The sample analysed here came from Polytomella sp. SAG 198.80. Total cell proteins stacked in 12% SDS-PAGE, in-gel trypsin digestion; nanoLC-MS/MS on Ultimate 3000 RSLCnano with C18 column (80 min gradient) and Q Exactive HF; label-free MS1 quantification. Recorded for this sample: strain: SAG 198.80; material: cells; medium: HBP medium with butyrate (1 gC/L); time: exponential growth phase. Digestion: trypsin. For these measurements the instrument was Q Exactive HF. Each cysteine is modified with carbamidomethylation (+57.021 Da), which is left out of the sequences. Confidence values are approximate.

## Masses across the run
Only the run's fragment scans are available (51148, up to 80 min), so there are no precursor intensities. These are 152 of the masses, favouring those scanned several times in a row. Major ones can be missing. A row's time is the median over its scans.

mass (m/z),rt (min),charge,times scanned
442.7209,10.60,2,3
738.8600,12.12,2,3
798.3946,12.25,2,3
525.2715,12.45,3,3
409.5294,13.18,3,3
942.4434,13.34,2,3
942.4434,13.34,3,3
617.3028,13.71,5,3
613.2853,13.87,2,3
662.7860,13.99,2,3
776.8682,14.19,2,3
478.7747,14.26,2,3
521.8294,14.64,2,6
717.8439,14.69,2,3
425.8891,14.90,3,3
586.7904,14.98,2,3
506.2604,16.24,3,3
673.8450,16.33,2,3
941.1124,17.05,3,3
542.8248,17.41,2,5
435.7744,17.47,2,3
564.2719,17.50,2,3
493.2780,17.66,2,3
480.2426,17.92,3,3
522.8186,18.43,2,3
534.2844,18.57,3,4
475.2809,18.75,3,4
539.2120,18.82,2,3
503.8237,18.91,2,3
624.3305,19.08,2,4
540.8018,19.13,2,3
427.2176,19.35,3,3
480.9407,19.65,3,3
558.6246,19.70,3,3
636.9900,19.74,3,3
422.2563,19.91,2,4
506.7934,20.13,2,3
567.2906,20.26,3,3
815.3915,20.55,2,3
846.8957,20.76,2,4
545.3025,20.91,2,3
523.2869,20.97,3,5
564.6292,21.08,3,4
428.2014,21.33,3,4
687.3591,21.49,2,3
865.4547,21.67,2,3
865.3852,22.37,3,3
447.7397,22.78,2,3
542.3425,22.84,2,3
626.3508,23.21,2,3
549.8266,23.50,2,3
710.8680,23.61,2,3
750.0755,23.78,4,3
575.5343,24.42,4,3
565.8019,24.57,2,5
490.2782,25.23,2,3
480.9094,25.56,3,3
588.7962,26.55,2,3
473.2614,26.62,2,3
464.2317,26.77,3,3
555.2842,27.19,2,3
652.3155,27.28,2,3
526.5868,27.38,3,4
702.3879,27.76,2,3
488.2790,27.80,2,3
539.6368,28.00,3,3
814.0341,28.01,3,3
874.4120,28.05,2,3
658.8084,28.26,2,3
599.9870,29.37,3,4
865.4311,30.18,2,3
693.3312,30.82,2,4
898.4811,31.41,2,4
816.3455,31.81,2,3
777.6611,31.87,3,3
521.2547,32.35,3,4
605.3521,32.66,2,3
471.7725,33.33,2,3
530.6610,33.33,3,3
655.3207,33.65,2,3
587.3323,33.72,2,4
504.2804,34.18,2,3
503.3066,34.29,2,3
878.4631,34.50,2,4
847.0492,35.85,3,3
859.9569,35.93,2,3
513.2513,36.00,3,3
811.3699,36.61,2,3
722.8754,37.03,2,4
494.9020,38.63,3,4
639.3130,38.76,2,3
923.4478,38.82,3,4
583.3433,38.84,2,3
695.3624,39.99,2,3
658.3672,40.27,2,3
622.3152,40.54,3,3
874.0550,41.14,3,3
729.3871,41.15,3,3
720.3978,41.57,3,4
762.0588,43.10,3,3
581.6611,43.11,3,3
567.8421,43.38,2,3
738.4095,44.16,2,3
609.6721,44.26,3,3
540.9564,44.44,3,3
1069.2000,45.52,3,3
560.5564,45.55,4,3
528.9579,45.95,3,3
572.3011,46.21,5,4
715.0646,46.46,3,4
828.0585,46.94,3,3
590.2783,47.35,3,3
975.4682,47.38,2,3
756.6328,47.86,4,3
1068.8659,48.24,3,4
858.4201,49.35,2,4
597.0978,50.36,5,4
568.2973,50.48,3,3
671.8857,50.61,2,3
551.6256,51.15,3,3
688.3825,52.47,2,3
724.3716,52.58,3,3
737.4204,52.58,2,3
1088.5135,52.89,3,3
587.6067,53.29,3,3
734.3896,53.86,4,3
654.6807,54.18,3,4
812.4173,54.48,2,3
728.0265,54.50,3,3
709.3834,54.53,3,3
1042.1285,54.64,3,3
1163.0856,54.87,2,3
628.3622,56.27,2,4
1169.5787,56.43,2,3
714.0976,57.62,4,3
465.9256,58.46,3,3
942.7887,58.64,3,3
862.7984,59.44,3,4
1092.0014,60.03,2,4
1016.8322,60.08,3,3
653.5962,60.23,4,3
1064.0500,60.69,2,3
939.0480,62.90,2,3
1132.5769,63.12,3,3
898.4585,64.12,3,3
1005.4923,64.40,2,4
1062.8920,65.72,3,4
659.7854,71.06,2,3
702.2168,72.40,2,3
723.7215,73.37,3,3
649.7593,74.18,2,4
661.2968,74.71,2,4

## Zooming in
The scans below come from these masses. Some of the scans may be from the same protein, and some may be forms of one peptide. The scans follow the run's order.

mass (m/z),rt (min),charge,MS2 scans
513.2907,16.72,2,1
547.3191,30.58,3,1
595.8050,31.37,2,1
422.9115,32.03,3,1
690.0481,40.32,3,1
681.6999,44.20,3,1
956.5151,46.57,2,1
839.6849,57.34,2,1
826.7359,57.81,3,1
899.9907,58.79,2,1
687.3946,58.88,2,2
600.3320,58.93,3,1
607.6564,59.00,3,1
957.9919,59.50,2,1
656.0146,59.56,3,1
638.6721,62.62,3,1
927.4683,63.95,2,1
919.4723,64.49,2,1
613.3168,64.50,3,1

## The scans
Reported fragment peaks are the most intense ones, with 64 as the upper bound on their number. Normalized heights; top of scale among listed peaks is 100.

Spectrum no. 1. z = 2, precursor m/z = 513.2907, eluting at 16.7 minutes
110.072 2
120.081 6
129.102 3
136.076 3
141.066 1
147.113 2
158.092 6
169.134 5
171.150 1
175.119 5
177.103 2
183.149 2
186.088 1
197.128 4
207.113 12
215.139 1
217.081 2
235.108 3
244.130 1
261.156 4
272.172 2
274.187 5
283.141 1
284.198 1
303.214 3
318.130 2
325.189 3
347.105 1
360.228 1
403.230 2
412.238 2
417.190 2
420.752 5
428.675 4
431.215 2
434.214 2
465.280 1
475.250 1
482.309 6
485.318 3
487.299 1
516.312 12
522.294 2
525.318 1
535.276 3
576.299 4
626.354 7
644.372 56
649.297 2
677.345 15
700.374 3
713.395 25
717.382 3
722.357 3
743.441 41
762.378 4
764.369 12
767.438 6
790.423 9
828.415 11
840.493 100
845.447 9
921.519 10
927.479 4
Proposed sequence: NAPVQLEVR
How sure: almost certain, 99%
Competing matches: none found
From: Uncharacterized protein (PPAR00522_LOCUS12804, A0A7S0YHY0, Polytomella parva)
Peak identities: y1 175.12, y2 274.19, y3 403.23, y4 516.31, y5 644.37, y6 743.44, y7 840.49, y7^2+ 420.75, b2 186.09, b3 283.14, y7-NH3^2+ 412.24, a2 158.09, internal PV-CO 169.13, internal PV 197.13, internal PVQ 325.19

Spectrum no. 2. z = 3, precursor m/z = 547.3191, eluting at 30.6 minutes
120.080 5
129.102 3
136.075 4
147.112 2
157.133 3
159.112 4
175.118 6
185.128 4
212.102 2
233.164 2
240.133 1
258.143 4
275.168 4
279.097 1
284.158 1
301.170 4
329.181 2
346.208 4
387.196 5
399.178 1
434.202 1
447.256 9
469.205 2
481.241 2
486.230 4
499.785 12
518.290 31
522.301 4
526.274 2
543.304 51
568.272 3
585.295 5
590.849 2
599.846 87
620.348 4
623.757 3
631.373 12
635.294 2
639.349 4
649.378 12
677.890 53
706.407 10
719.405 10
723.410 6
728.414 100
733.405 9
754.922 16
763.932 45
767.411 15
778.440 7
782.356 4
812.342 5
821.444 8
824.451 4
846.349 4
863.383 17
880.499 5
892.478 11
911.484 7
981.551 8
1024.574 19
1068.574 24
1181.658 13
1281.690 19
Proposed sequence: IATGVLSTIQIRPDR
How sure: almost certain, 99%
Competing matches: none found
From: argininosuccinate lyase (PPAR00522_LOCUS21119, A0A7S0VKC7, Polytomella parva)
Peak identities: y1 175.12, y3 387.20, y8^2+ 499.79, y10^2+ 599.85, y11^2+ 649.38, y12^2+ 677.89, y13^2+ 728.41, y14^2+ 763.93, b2 185.13, y4-NH3 526.27, y5-NH3 639.35, y6-NH3 767.41, y7-NH3 880.50, y8-NH3 981.55, y9-NH3 1068.57, y10-NH3 1181.66, y13-H2O^2+ 719.41, y14-H2O^2+ 754.92, a2 157.13, internal TGV-H2O 240.13, internal TGV 258.14, internal ATGV 329.18
Further peaks fit a co-eluting peptide: NNKEVYDFLATAGAK, 3+, precursor 547.61. Ions: y1 147.11, y3 275.17, y4 346.21, y5 447.26, b4 486.23, y6 518.29, b5 585.30, y7 631.37, y8 778.44, b7 863.38

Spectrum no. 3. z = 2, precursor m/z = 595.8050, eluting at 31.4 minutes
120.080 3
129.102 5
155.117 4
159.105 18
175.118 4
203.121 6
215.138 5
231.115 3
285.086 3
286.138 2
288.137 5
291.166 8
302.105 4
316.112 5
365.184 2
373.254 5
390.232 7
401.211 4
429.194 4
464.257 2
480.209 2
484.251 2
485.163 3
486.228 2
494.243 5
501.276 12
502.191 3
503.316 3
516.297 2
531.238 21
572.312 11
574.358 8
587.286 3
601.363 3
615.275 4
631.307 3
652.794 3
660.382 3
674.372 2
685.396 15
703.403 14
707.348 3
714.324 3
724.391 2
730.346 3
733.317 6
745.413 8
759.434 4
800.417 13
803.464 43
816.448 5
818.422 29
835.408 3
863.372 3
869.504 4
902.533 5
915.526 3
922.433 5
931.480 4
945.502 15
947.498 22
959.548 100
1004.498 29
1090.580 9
Proposed sequence: SVWDEALVSGK
How sure: almost certain, 99%
Competing matches: none found
From: Uncharacterized protein (PPAR00522_LOCUS12804, A0A7S0YHY0, Polytomella parva)
Peak identities: y3 291.17, y4 390.23, y5 503.32, y6 574.36, y7 703.40, y8 818.42, y9 1004.50, y1-H2O 129.10, y8-H2O 800.42, y9-NH3^2+ 494.24, precursor-NH3^2+ 587.29, internal DEA 316.11, internal DEAL 429.19, internal WDEA 502.19
Further peaks fit a co-eluting peptide: VMGVTTLDVVR, 2+, precursor 595.33. Ions: y1 175.12, b2 231.12, b3 288.14, y3 373.25, y5 601.36, y7 803.46, y9 959.55, y10 1090.58

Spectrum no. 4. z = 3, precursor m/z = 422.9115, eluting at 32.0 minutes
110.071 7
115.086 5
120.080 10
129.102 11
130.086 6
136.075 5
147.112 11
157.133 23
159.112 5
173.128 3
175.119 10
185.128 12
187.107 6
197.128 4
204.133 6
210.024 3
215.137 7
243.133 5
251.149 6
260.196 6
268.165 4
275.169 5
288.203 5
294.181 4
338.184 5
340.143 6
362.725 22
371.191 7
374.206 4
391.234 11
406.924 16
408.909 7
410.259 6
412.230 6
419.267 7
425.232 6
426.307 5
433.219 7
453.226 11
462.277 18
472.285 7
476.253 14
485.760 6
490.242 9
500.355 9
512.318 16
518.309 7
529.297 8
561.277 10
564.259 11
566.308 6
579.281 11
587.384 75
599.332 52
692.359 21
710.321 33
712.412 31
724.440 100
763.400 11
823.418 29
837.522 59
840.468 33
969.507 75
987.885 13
Proposed sequence: LALEQLHAMIK
How sure: almost certain, 99%
Competing matches: none found
From: Uncharacterized protein (PPAR00522_LOCUS12804, A0A7S0YHY0, Polytomella parva)
Peak identities: y1 147.11, y2 260.20, y3 391.23, y4 462.28, y5 599.33, y6 712.41, y7 840.47, y8 969.51, b2 185.13, y1-H2O 129.10, y1-NH3 130.09, y3-NH3 374.21, y7-NH3^2+ 412.23, y8-H2O^2+ 476.25, a2 157.13, internal HAM 340.14, internal LEQ 371.19, internal LHAM 453.23, imm H 110.07
Further peaks fit a co-eluting peptide: AAVSVLHSLVLR, 3+, precursor 422.26. Ions: y1 175.12, y2 288.20, y4 500.36, y5 587.38, y6 724.44, y7 837.52

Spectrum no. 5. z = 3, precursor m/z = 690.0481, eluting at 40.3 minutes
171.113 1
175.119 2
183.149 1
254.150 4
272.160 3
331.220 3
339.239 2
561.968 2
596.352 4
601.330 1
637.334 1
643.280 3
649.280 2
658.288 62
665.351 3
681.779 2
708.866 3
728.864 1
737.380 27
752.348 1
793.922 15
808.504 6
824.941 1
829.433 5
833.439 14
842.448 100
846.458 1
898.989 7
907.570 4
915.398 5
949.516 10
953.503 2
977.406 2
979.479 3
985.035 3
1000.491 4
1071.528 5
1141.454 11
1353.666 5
Proposed sequence: VATLPLGSGALAGNPFGVDRR
How sure: almost certain, 99%
Competing matches: none found
From: argininosuccinate lyase (PPAR00522_LOCUS21119, A0A7S0VKC7, Polytomella parva)
Peak identities: y1 175.12, y2 331.22, y7 846.46, y11^2+ 601.33, y13^2+ 665.35, y14^2+ 708.87, y15^2+ 737.38, y16^2+ 793.92, y17^2+ 842.45, y18^2+ 898.99, y19^2+ 949.52, y20^2+ 985.04, b2 171.11, b3 272.16, y7-NH3 829.43, y9-NH3 1000.49, y10-NH3 1071.53, y15-NH3^2+ 728.86, y17-H2O^2+ 833.44, b3-H2O 254.15

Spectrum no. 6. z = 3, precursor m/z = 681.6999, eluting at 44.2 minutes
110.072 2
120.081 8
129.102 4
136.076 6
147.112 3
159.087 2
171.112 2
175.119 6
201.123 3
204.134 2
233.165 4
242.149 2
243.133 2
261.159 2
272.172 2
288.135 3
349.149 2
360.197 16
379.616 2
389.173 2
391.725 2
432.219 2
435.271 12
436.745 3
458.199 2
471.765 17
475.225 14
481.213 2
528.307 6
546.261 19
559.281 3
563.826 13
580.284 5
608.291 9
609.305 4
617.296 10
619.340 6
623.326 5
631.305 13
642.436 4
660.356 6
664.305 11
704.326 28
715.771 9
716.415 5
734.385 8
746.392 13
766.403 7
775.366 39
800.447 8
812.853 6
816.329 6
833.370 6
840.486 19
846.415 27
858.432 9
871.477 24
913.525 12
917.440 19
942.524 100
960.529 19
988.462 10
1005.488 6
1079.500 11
Proposed sequence: KDVATLTAAAIAAAASAAN[Deamidated]GGAR
How sure: almost certain, 99%
Competing matches: none found
From: Uncharacterized protein (PPAR00522_LOCUS12804, A0A7S0YHY0, Polytomella parva)
Peak identities: y1 175.12, y4 360.20, y5 475.23, y6 546.26, y7 617.30, y8 704.33, y9 775.37, y10 846.42, y11 917.44, b8 800.45, b9 871.48, b10 942.52, b10^2+ 471.77, b11^2+ 528.31, b12^2+ 563.83, y5-NH3 458.20, b8-H2O^2+ 391.73, internal VA 171.11

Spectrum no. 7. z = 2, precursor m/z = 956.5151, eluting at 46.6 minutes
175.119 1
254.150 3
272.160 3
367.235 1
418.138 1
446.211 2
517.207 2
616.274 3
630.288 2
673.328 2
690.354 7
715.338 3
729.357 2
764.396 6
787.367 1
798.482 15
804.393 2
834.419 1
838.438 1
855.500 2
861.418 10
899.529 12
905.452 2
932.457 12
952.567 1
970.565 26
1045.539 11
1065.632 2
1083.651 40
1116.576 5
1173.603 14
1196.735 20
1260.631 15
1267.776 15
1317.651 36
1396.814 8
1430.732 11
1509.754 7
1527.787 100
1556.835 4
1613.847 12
Relative to scan 5, this peptide measures about 156.11 Da lighter. Recurring here: that scan's b3 and y1. Moved by the same mass, divided by the ion's charge: scan 5's y7 to 690.35 (y6 here), y17^2+ to 764.40 (y16^2+ here).
Proposed sequence: VATLPLGSGALAGNPFGVDR
How sure: almost certain, 99%
Competing matches: none found
From: argininosuccinate lyase (PPAR00522_LOCUS21119, A0A7S0VKC7, Polytomella parva)
Peak identities: y1 175.12, y6 690.35, y7 804.39, y8 861.42, y9 932.46, y10 1045.54, y11 1116.58, y12 1173.60, y13 1260.63, y14 1317.65, y15 1430.73, y16 1527.79, y16^2+ 764.40, b3 272.16, y6-NH3 673.33, y7-NH3 787.37, b3-H2O 254.15, b4-H2O 367.24

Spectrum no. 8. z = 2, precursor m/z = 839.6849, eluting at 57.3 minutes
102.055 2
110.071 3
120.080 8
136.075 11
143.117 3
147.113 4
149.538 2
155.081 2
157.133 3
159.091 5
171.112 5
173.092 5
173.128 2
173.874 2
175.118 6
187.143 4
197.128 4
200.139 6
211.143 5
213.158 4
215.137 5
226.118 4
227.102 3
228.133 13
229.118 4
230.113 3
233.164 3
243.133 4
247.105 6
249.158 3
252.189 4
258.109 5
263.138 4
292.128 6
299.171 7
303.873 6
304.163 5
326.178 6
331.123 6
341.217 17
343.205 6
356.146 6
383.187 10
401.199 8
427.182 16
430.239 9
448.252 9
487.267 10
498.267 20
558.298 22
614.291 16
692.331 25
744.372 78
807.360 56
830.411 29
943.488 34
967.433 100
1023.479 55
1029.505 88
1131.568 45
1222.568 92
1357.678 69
Proposed sequence: unknown

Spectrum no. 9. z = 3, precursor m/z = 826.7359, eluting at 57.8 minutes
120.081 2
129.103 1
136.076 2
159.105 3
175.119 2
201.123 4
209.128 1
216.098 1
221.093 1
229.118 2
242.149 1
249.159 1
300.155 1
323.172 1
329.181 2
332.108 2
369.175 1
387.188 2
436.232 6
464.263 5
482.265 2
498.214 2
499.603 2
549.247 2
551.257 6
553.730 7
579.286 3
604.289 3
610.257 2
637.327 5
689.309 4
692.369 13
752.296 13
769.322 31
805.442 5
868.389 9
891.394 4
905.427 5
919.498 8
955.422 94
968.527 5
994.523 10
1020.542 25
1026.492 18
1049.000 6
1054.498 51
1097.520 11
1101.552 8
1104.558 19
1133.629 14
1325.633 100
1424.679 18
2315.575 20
Proposed sequence: DLASIHPLFTDDVVSVW[Dioxidation]DFNR
How sure: highly likely, 90%
Competing matches: none found
From: argininosuccinate lyase (PPAR00522_LOCUS21119, A0A7S0VKC7, Polytomella parva)
Peak identities: y1 175.12, y3 436.23, y4 551.26, y5 769.32, y6 868.39, y7 955.42, y8 1054.50, b2 229.12, b3 300.16, b4 387.19, b6 637.33, b9 994.52, b12 1325.63, b13 1424.68, y5-NH3 752.30, b4-H2O 369.18, b5-H2O 482.27, a2 201.12, internal TDD 332.11, internal PLFTDD 689.31, imm F 120.08

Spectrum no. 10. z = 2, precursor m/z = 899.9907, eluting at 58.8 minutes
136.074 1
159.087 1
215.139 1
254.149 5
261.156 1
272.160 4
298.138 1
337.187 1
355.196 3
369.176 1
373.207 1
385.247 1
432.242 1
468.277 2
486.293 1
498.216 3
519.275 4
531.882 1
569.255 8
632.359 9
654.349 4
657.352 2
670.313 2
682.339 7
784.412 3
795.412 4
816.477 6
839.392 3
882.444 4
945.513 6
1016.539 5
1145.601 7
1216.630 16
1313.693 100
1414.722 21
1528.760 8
Proposed sequence: ASILTPAEAEAIISGLDK
How sure: almost certain, 99%
Competing matches: none found
From: argininosuccinate lyase (PPAR00522_LOCUS21119, A0A7S0VKC7, Polytomella parva)
Peak identities: y4 432.24, y5 519.28, y6 632.36, y8 816.48, y9 945.51, y11 1145.60, y12 1216.63, y13 1313.69, y13^2+ 657.35, y14 1414.72, b3 272.16, b4 385.25, b5 486.29, b3-H2O 254.15, b5-H2O 468.28, internal LT 215.14, internal PAE 298.14, internal PAEA 369.18, internal PAEAE 498.22, internal PAEAEA 569.26

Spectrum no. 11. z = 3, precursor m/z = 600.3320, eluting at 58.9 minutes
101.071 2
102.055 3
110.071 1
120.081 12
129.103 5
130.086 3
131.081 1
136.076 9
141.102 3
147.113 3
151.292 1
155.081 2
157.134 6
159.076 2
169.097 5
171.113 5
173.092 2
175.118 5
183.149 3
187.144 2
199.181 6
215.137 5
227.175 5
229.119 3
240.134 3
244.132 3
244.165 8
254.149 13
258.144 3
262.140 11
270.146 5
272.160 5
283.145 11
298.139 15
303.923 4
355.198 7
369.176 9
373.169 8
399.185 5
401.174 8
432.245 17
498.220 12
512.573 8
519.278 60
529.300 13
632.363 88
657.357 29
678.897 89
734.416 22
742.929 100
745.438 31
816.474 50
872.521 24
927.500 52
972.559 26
The same neutral mass as scan 10, at another charge and at about the same time. Recurring here: that scan's b3, y4, y5, y6, y8 and y13^2+.
Proposed sequence: ASILTPAEAEAIISGLDK
How sure: almost certain, 99%
Competing matches: none found
From: argininosuccinate lyase (PPAR00522_LOCUS21119, A0A7S0VKC7, Polytomella parva)
Peak identities: y1 147.11, y2 262.14, y4 432.25, y5 519.28, y6 632.36, y7 745.44, y8 816.47, y13^2+ 657.36, b2 159.08, b3 272.16, y1-H2O 129.10, y1-NH3 130.09, y2-H2O 244.13, b3-H2O 254.15, a2 131.08, a3 244.17, internal PA-CO 141.10, internal PA 169.10, internal GL 171.11, internal LT-CO 187.14, internal IL-CO 199.18, internal LT 215.14, internal IL 227.18, internal LD 229.12, internal ISG-H2O 240.13, internal ISG 258.14, internal TPA 270.15, internal PAE 298.14, internal PAEA 369.18, internal SGLD 373.17, internal TPAE 399.19, internal PAEAE 498.22, imm E 102.06

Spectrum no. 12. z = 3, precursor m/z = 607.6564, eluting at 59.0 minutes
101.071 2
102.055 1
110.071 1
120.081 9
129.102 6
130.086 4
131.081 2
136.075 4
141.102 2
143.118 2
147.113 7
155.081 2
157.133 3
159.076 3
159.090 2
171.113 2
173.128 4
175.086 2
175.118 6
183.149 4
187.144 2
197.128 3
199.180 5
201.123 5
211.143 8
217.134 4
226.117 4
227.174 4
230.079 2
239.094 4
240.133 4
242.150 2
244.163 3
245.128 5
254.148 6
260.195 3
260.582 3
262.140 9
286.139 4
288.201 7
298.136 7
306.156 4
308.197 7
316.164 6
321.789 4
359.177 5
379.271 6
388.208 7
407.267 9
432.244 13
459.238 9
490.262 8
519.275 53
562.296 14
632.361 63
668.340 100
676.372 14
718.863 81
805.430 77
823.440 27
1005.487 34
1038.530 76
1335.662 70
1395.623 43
Against scan 11, the neutral mass is about 21.97 Da heavier. The peaks in common include that scan's b2, y1, y2, y4, y5 and y6. Shifted by that mass, divided by the ion's charge: that scan's y13^2+ to 668.34.
Proposed sequence: ASILTPAEAEAIISGLDK, carrying a sodium ion in place of a proton (+21.982 Da) at an undetermined site
How sure: highly likely, 90%
Competing matches: none found
From: argininosuccinate lyase (PPAR00522_LOCUS21119, A0A7S0VKC7, Polytomella parva)
Peak identities: y1 147.11, y2 262.14, y4 432.24, y5 519.28, y6 632.36, y10 1038.53, y13 1335.66, y13^2+ 668.34, y14^2+ 718.86, b2 159.08, b10 1005.49, y1-H2O 129.10, y1-NH3 130.09, y16-NH3^2+ 823.44, b3-H2O 254.15, a2 131.08, a3 244.16, internal GL-CO 143.12, internal GL 171.11, internal SI-CO 173.13, internal IL-CO 199.18, internal SI 201.12, internal IL 227.17, internal GLD 286.14, imm E 102.06

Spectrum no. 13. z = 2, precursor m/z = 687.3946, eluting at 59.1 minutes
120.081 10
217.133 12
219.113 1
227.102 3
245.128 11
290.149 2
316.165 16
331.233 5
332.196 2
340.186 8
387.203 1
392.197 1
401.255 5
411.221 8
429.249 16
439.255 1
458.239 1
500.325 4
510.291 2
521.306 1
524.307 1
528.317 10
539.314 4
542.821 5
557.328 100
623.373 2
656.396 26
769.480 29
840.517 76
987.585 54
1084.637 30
Proposed sequence: unknown

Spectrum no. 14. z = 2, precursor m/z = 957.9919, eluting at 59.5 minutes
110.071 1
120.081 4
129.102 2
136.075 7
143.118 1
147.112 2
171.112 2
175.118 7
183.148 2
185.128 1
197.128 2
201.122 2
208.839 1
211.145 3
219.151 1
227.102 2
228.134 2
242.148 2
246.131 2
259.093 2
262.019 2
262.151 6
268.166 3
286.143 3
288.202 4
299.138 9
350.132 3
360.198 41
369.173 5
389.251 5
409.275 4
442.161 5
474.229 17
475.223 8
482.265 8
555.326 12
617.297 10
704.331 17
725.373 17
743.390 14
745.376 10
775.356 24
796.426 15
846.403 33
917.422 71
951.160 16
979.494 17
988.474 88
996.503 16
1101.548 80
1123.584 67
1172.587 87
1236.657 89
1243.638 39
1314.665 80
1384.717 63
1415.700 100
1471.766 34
Relative to scan 6, this peptide measures about 128.11 Da lighter. Shared peaks include that scan's y1, y4, y5, y7, y8, y9 and y10.
Proposed sequence: DVATLTAAAIAAAASAAN[Deamidated]GGAR
How sure: almost certain, 99%
Competing matches: none found
From: Uncharacterized protein (PPAR00522_LOCUS12804, A0A7S0YHY0, Polytomella parva)
Peak identities: y1 175.12, y4 360.20, y5 475.22, y7 617.30, y8 704.33, y9 775.36, y10 846.40, y12 988.47, y13 1101.55, y14 1172.59, y15 1243.64, y16 1314.67, y17 1415.70, b3 286.14, b8 743.39, b4-H2O 369.17, b5-H2O 482.27, b8-H2O 725.37, b9-H2O 796.43, internal VA-CO 143.12, internal VA 171.11, internal AI 185.13

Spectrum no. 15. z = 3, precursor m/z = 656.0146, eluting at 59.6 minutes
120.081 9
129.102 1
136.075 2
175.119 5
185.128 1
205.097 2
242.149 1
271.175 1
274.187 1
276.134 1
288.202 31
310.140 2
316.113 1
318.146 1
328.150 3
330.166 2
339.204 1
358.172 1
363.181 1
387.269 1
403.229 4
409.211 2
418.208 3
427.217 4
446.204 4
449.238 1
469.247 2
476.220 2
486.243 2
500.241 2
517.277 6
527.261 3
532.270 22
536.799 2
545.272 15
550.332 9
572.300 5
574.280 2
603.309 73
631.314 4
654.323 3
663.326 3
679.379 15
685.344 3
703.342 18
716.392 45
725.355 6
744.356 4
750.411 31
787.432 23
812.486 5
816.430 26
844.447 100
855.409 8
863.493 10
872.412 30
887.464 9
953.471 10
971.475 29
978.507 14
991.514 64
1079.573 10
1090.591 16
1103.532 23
Proposed sequence: KGLSADMLATDLAEYLVR
How sure: almost certain, 99%
Competing matches: none found
From: argininosuccinate lyase (PPAR00522_LOCUS21119, A0A7S0VKC7, Polytomella parva)
Peak identities: y1 175.12, y2 274.19, y3 387.27, y4 550.33, y5 679.38, y6 750.41, y7 863.49, y8 978.51, y9 1079.57, b6 572.30, b7 703.34, b8 816.43, b9 887.46, b11 1103.53, b10-NH3 971.48, b10-NH3^2+ 486.24, internal TDL 330.17, imm Y 136.08

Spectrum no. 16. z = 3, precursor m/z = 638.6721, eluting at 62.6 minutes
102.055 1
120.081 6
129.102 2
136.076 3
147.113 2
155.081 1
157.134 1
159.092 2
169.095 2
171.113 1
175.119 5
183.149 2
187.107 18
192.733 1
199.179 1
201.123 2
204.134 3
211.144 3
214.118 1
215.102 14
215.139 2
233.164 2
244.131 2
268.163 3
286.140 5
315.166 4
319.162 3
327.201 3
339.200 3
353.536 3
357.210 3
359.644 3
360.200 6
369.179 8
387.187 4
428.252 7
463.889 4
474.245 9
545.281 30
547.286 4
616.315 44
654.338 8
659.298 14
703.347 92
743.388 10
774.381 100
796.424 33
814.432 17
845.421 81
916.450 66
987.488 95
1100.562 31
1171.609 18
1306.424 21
Against scan 14, this peptide measures about 0.97 Da lighter. Recurring here: scan 14's b3, b8, y1 and y4. Shifted by that mass: scan 14's y5 to 474.25, y7 to 616.32, y8 to 703.35, y9 to 774.38, y10 to 845.42.
Proposed sequence: DVATLTAAAIAAAASAANGGAR
How sure: almost certain, 99%
Competing matches: none found
From: Uncharacterized protein (PPAR00522_LOCUS12804, A0A7S0YHY0, Polytomella parva)
Peak identities: y1 175.12, y4 360.20, y5 474.25, y6 545.28, y7 616.32, y8 703.35, y9 774.38, y10 845.42, y11 916.45, y12 987.49, y13 1100.56, y14 1171.61, b2 215.10, b3 286.14, b4 387.19, b8 743.39, b9 814.43, b4-H2O 369.18, b7-H2O 654.34, b9-H2O 796.42, a2 187.11, internal VA 171.11, internal AAA 214.12, internal TL 215.14, internal TAA 244.13, internal TAAA 315.17, internal AAAI 327.20, internal LTAA 357.21

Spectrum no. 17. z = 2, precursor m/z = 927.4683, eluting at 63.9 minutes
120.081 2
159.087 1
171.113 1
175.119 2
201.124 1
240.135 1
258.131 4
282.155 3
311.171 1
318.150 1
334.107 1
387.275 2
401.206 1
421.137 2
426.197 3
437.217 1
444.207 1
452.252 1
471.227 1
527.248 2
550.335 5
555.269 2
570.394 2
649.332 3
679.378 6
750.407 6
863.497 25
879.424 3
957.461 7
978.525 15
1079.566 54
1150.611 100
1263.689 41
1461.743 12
Compared with scan 15, this peptide measures about 112.10 Da lighter. The peaks in common include scan 15's y1, y3, y4, y5, y6, y7, y8 and y9.
Proposed sequence: GLSADM[Oxidation]LATDLAEYLVR
How sure: almost certain, 99%
Competing matches: none found
From: argininosuccinate lyase (PPAR00522_LOCUS21119, A0A7S0VKC7, Polytomella parva)
Peak identities: y1 175.12, y3 387.28, y4 550.34, y5 679.38, y6 750.41, y7 863.50, y8 978.53, y9 1079.57, y10 1150.61, y11 1263.69, b2 171.11, b5 444.21, b3-H2O 240.14, b4-H2O 311.17, b5-H2O 426.20, b6-CH4SO 527.25, internal LS 201.12, internal ADM[Oxidation] 334.11, internal LATD 401.21, internal SADM[Oxidation] 421.14

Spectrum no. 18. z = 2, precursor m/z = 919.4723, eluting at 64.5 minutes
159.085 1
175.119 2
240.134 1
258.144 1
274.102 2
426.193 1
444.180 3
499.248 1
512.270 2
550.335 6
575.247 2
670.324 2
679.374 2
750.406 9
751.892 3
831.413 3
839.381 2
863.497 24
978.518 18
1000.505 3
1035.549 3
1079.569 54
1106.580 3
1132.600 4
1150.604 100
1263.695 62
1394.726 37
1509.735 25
Relative to scan 17, this peptide measures about 15.99 Da lighter. The peaks in common include that scan's y4, y5, y6, y7, y8, y9, y10 and y11.
Proposed sequence: GLSADMLATDLAEYLVR
How sure: almost certain, 99%
Competing matches: none found
From: argininosuccinate lyase (PPAR00522_LOCUS21119, A0A7S0VKC7, Polytomella parva)
Peak identities: y1 175.12, y4 550.34, y5 679.37, y6 750.41, y7 863.50, y8 978.52, y9 1079.57, y10 1150.60, y11 1263.70, y12 1394.73, y13 1509.74, b3 258.14, b6 575.25, y10-H2O 1132.60, b3-H2O 240.13, b5-H2O 426.19, b7-H2O 670.32, internal SAD 274.10

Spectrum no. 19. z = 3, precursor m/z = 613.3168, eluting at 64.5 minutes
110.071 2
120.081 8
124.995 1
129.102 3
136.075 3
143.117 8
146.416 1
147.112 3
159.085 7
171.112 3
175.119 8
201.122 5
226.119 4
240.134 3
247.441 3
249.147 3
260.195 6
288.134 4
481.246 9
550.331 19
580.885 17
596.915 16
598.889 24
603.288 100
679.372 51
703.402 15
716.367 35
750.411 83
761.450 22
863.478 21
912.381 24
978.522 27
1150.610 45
Same neutral mass as scan 18, in a different charge state and at about the same time. Recurring here: that scan's y1, y4, y5, y6, y8 and y10.
Proposed sequence: GLSADMLATDLAEYLVR
How sure: highly likely, 90%
Competing matches: none found
From: argininosuccinate lyase (PPAR00522_LOCUS21119, A0A7S0VKC7, Polytomella parva)
Peak identities: y1 175.12, y4 550.33, y5 679.37, y6 750.41, y8 978.52, y10 1150.61, b2 171.11, y8-NH3^2+ 481.25, b3-H2O 240.13, a2 143.12, internal LS 201.12, imm Y 136.08

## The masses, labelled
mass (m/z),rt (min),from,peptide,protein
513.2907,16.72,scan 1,NAPVQLEVR,Uncharacterized protein (A0A7S0YHY0)
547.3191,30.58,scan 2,IATGVLSTIQIRPDR,argininosuccinate lyase (A0A7S0VKC7)
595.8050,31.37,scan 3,SVWDEALVSGK,Uncharacterized protein (A0A7S0YHY0)
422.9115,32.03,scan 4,LALEQLHAMIK,Uncharacterized protein (A0A7S0YHY0)
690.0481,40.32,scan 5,VATLPLGSGALAGNPFGVDRR,argininosuccinate lyase (A0A7S0VKC7)
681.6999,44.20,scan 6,KDVATLTAAAIAAAASAAN[Deamidated]GGAR,Uncharacterized protein (A0A7S0YHY0)
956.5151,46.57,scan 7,VATLPLGSGALAGNPFGVDR,argininosuccinate lyase (A0A7S0VKC7)
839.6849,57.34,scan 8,unassigned,-
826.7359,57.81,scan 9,DLASIHPLFTDDVVSVW[Dioxidation]DFNR,argininosuccinate lyase (A0A7S0VKC7)
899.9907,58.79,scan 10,ASILTPAEAEAIISGLDK,argininosuccinate lyase (A0A7S0VKC7)
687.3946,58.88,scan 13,unassigned,-
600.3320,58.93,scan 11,ASILTPAEAEAIISGLDK,argininosuccinate lyase (A0A7S0VKC7)
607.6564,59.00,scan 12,"ASILTPAEAEAIISGLDK and a sodium ion in place of a proton (+21.982 Da), position not fixed by the fragments",argininosuccinate lyase (A0A7S0VKC7)
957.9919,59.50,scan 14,DVATLTAAAIAAAASAAN[Deamidated]GGAR,Uncharacterized protein (A0A7S0YHY0)
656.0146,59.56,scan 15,KGLSADMLATDLAEYLVR,argininosuccinate lyase (A0A7S0VKC7)
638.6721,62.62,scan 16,DVATLTAAAIAAAASAANGGAR,Uncharacterized protein (A0A7S0YHY0)
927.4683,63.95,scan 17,GLSADM[Oxidation]LATDLAEYLVR,argininosuccinate lyase (A0A7S0VKC7)
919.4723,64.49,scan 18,GLSADMLATDLAEYLVR,argininosuccinate lyase (A0A7S0VKC7)
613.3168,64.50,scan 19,GLSADMLATDLAEYLVR,argininosuccinate lyase (A0A7S0VKC7)

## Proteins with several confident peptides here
- Scans 1, 3, 4, 6, 14 and 16: 5 peptides of Uncharacterized protein (PPAR00522_LOCUS12804, A0A7S0YHY0, Polytomella parva). These scans cover residues 25-58, 413-421 and 506-516 of its 545 residues.
- Scans 2, 5, 7, 9, 10, 11, 12, 15, 17, 18 and 19: 7 peptides of argininosuccinate lyase (PPAR00522_LOCUS21119, A0A7S0VKC7, Polytomella parva). These scans cover residues 90-107, 232-252, 384-398, 401-418 and 451-471 of its 499 residues.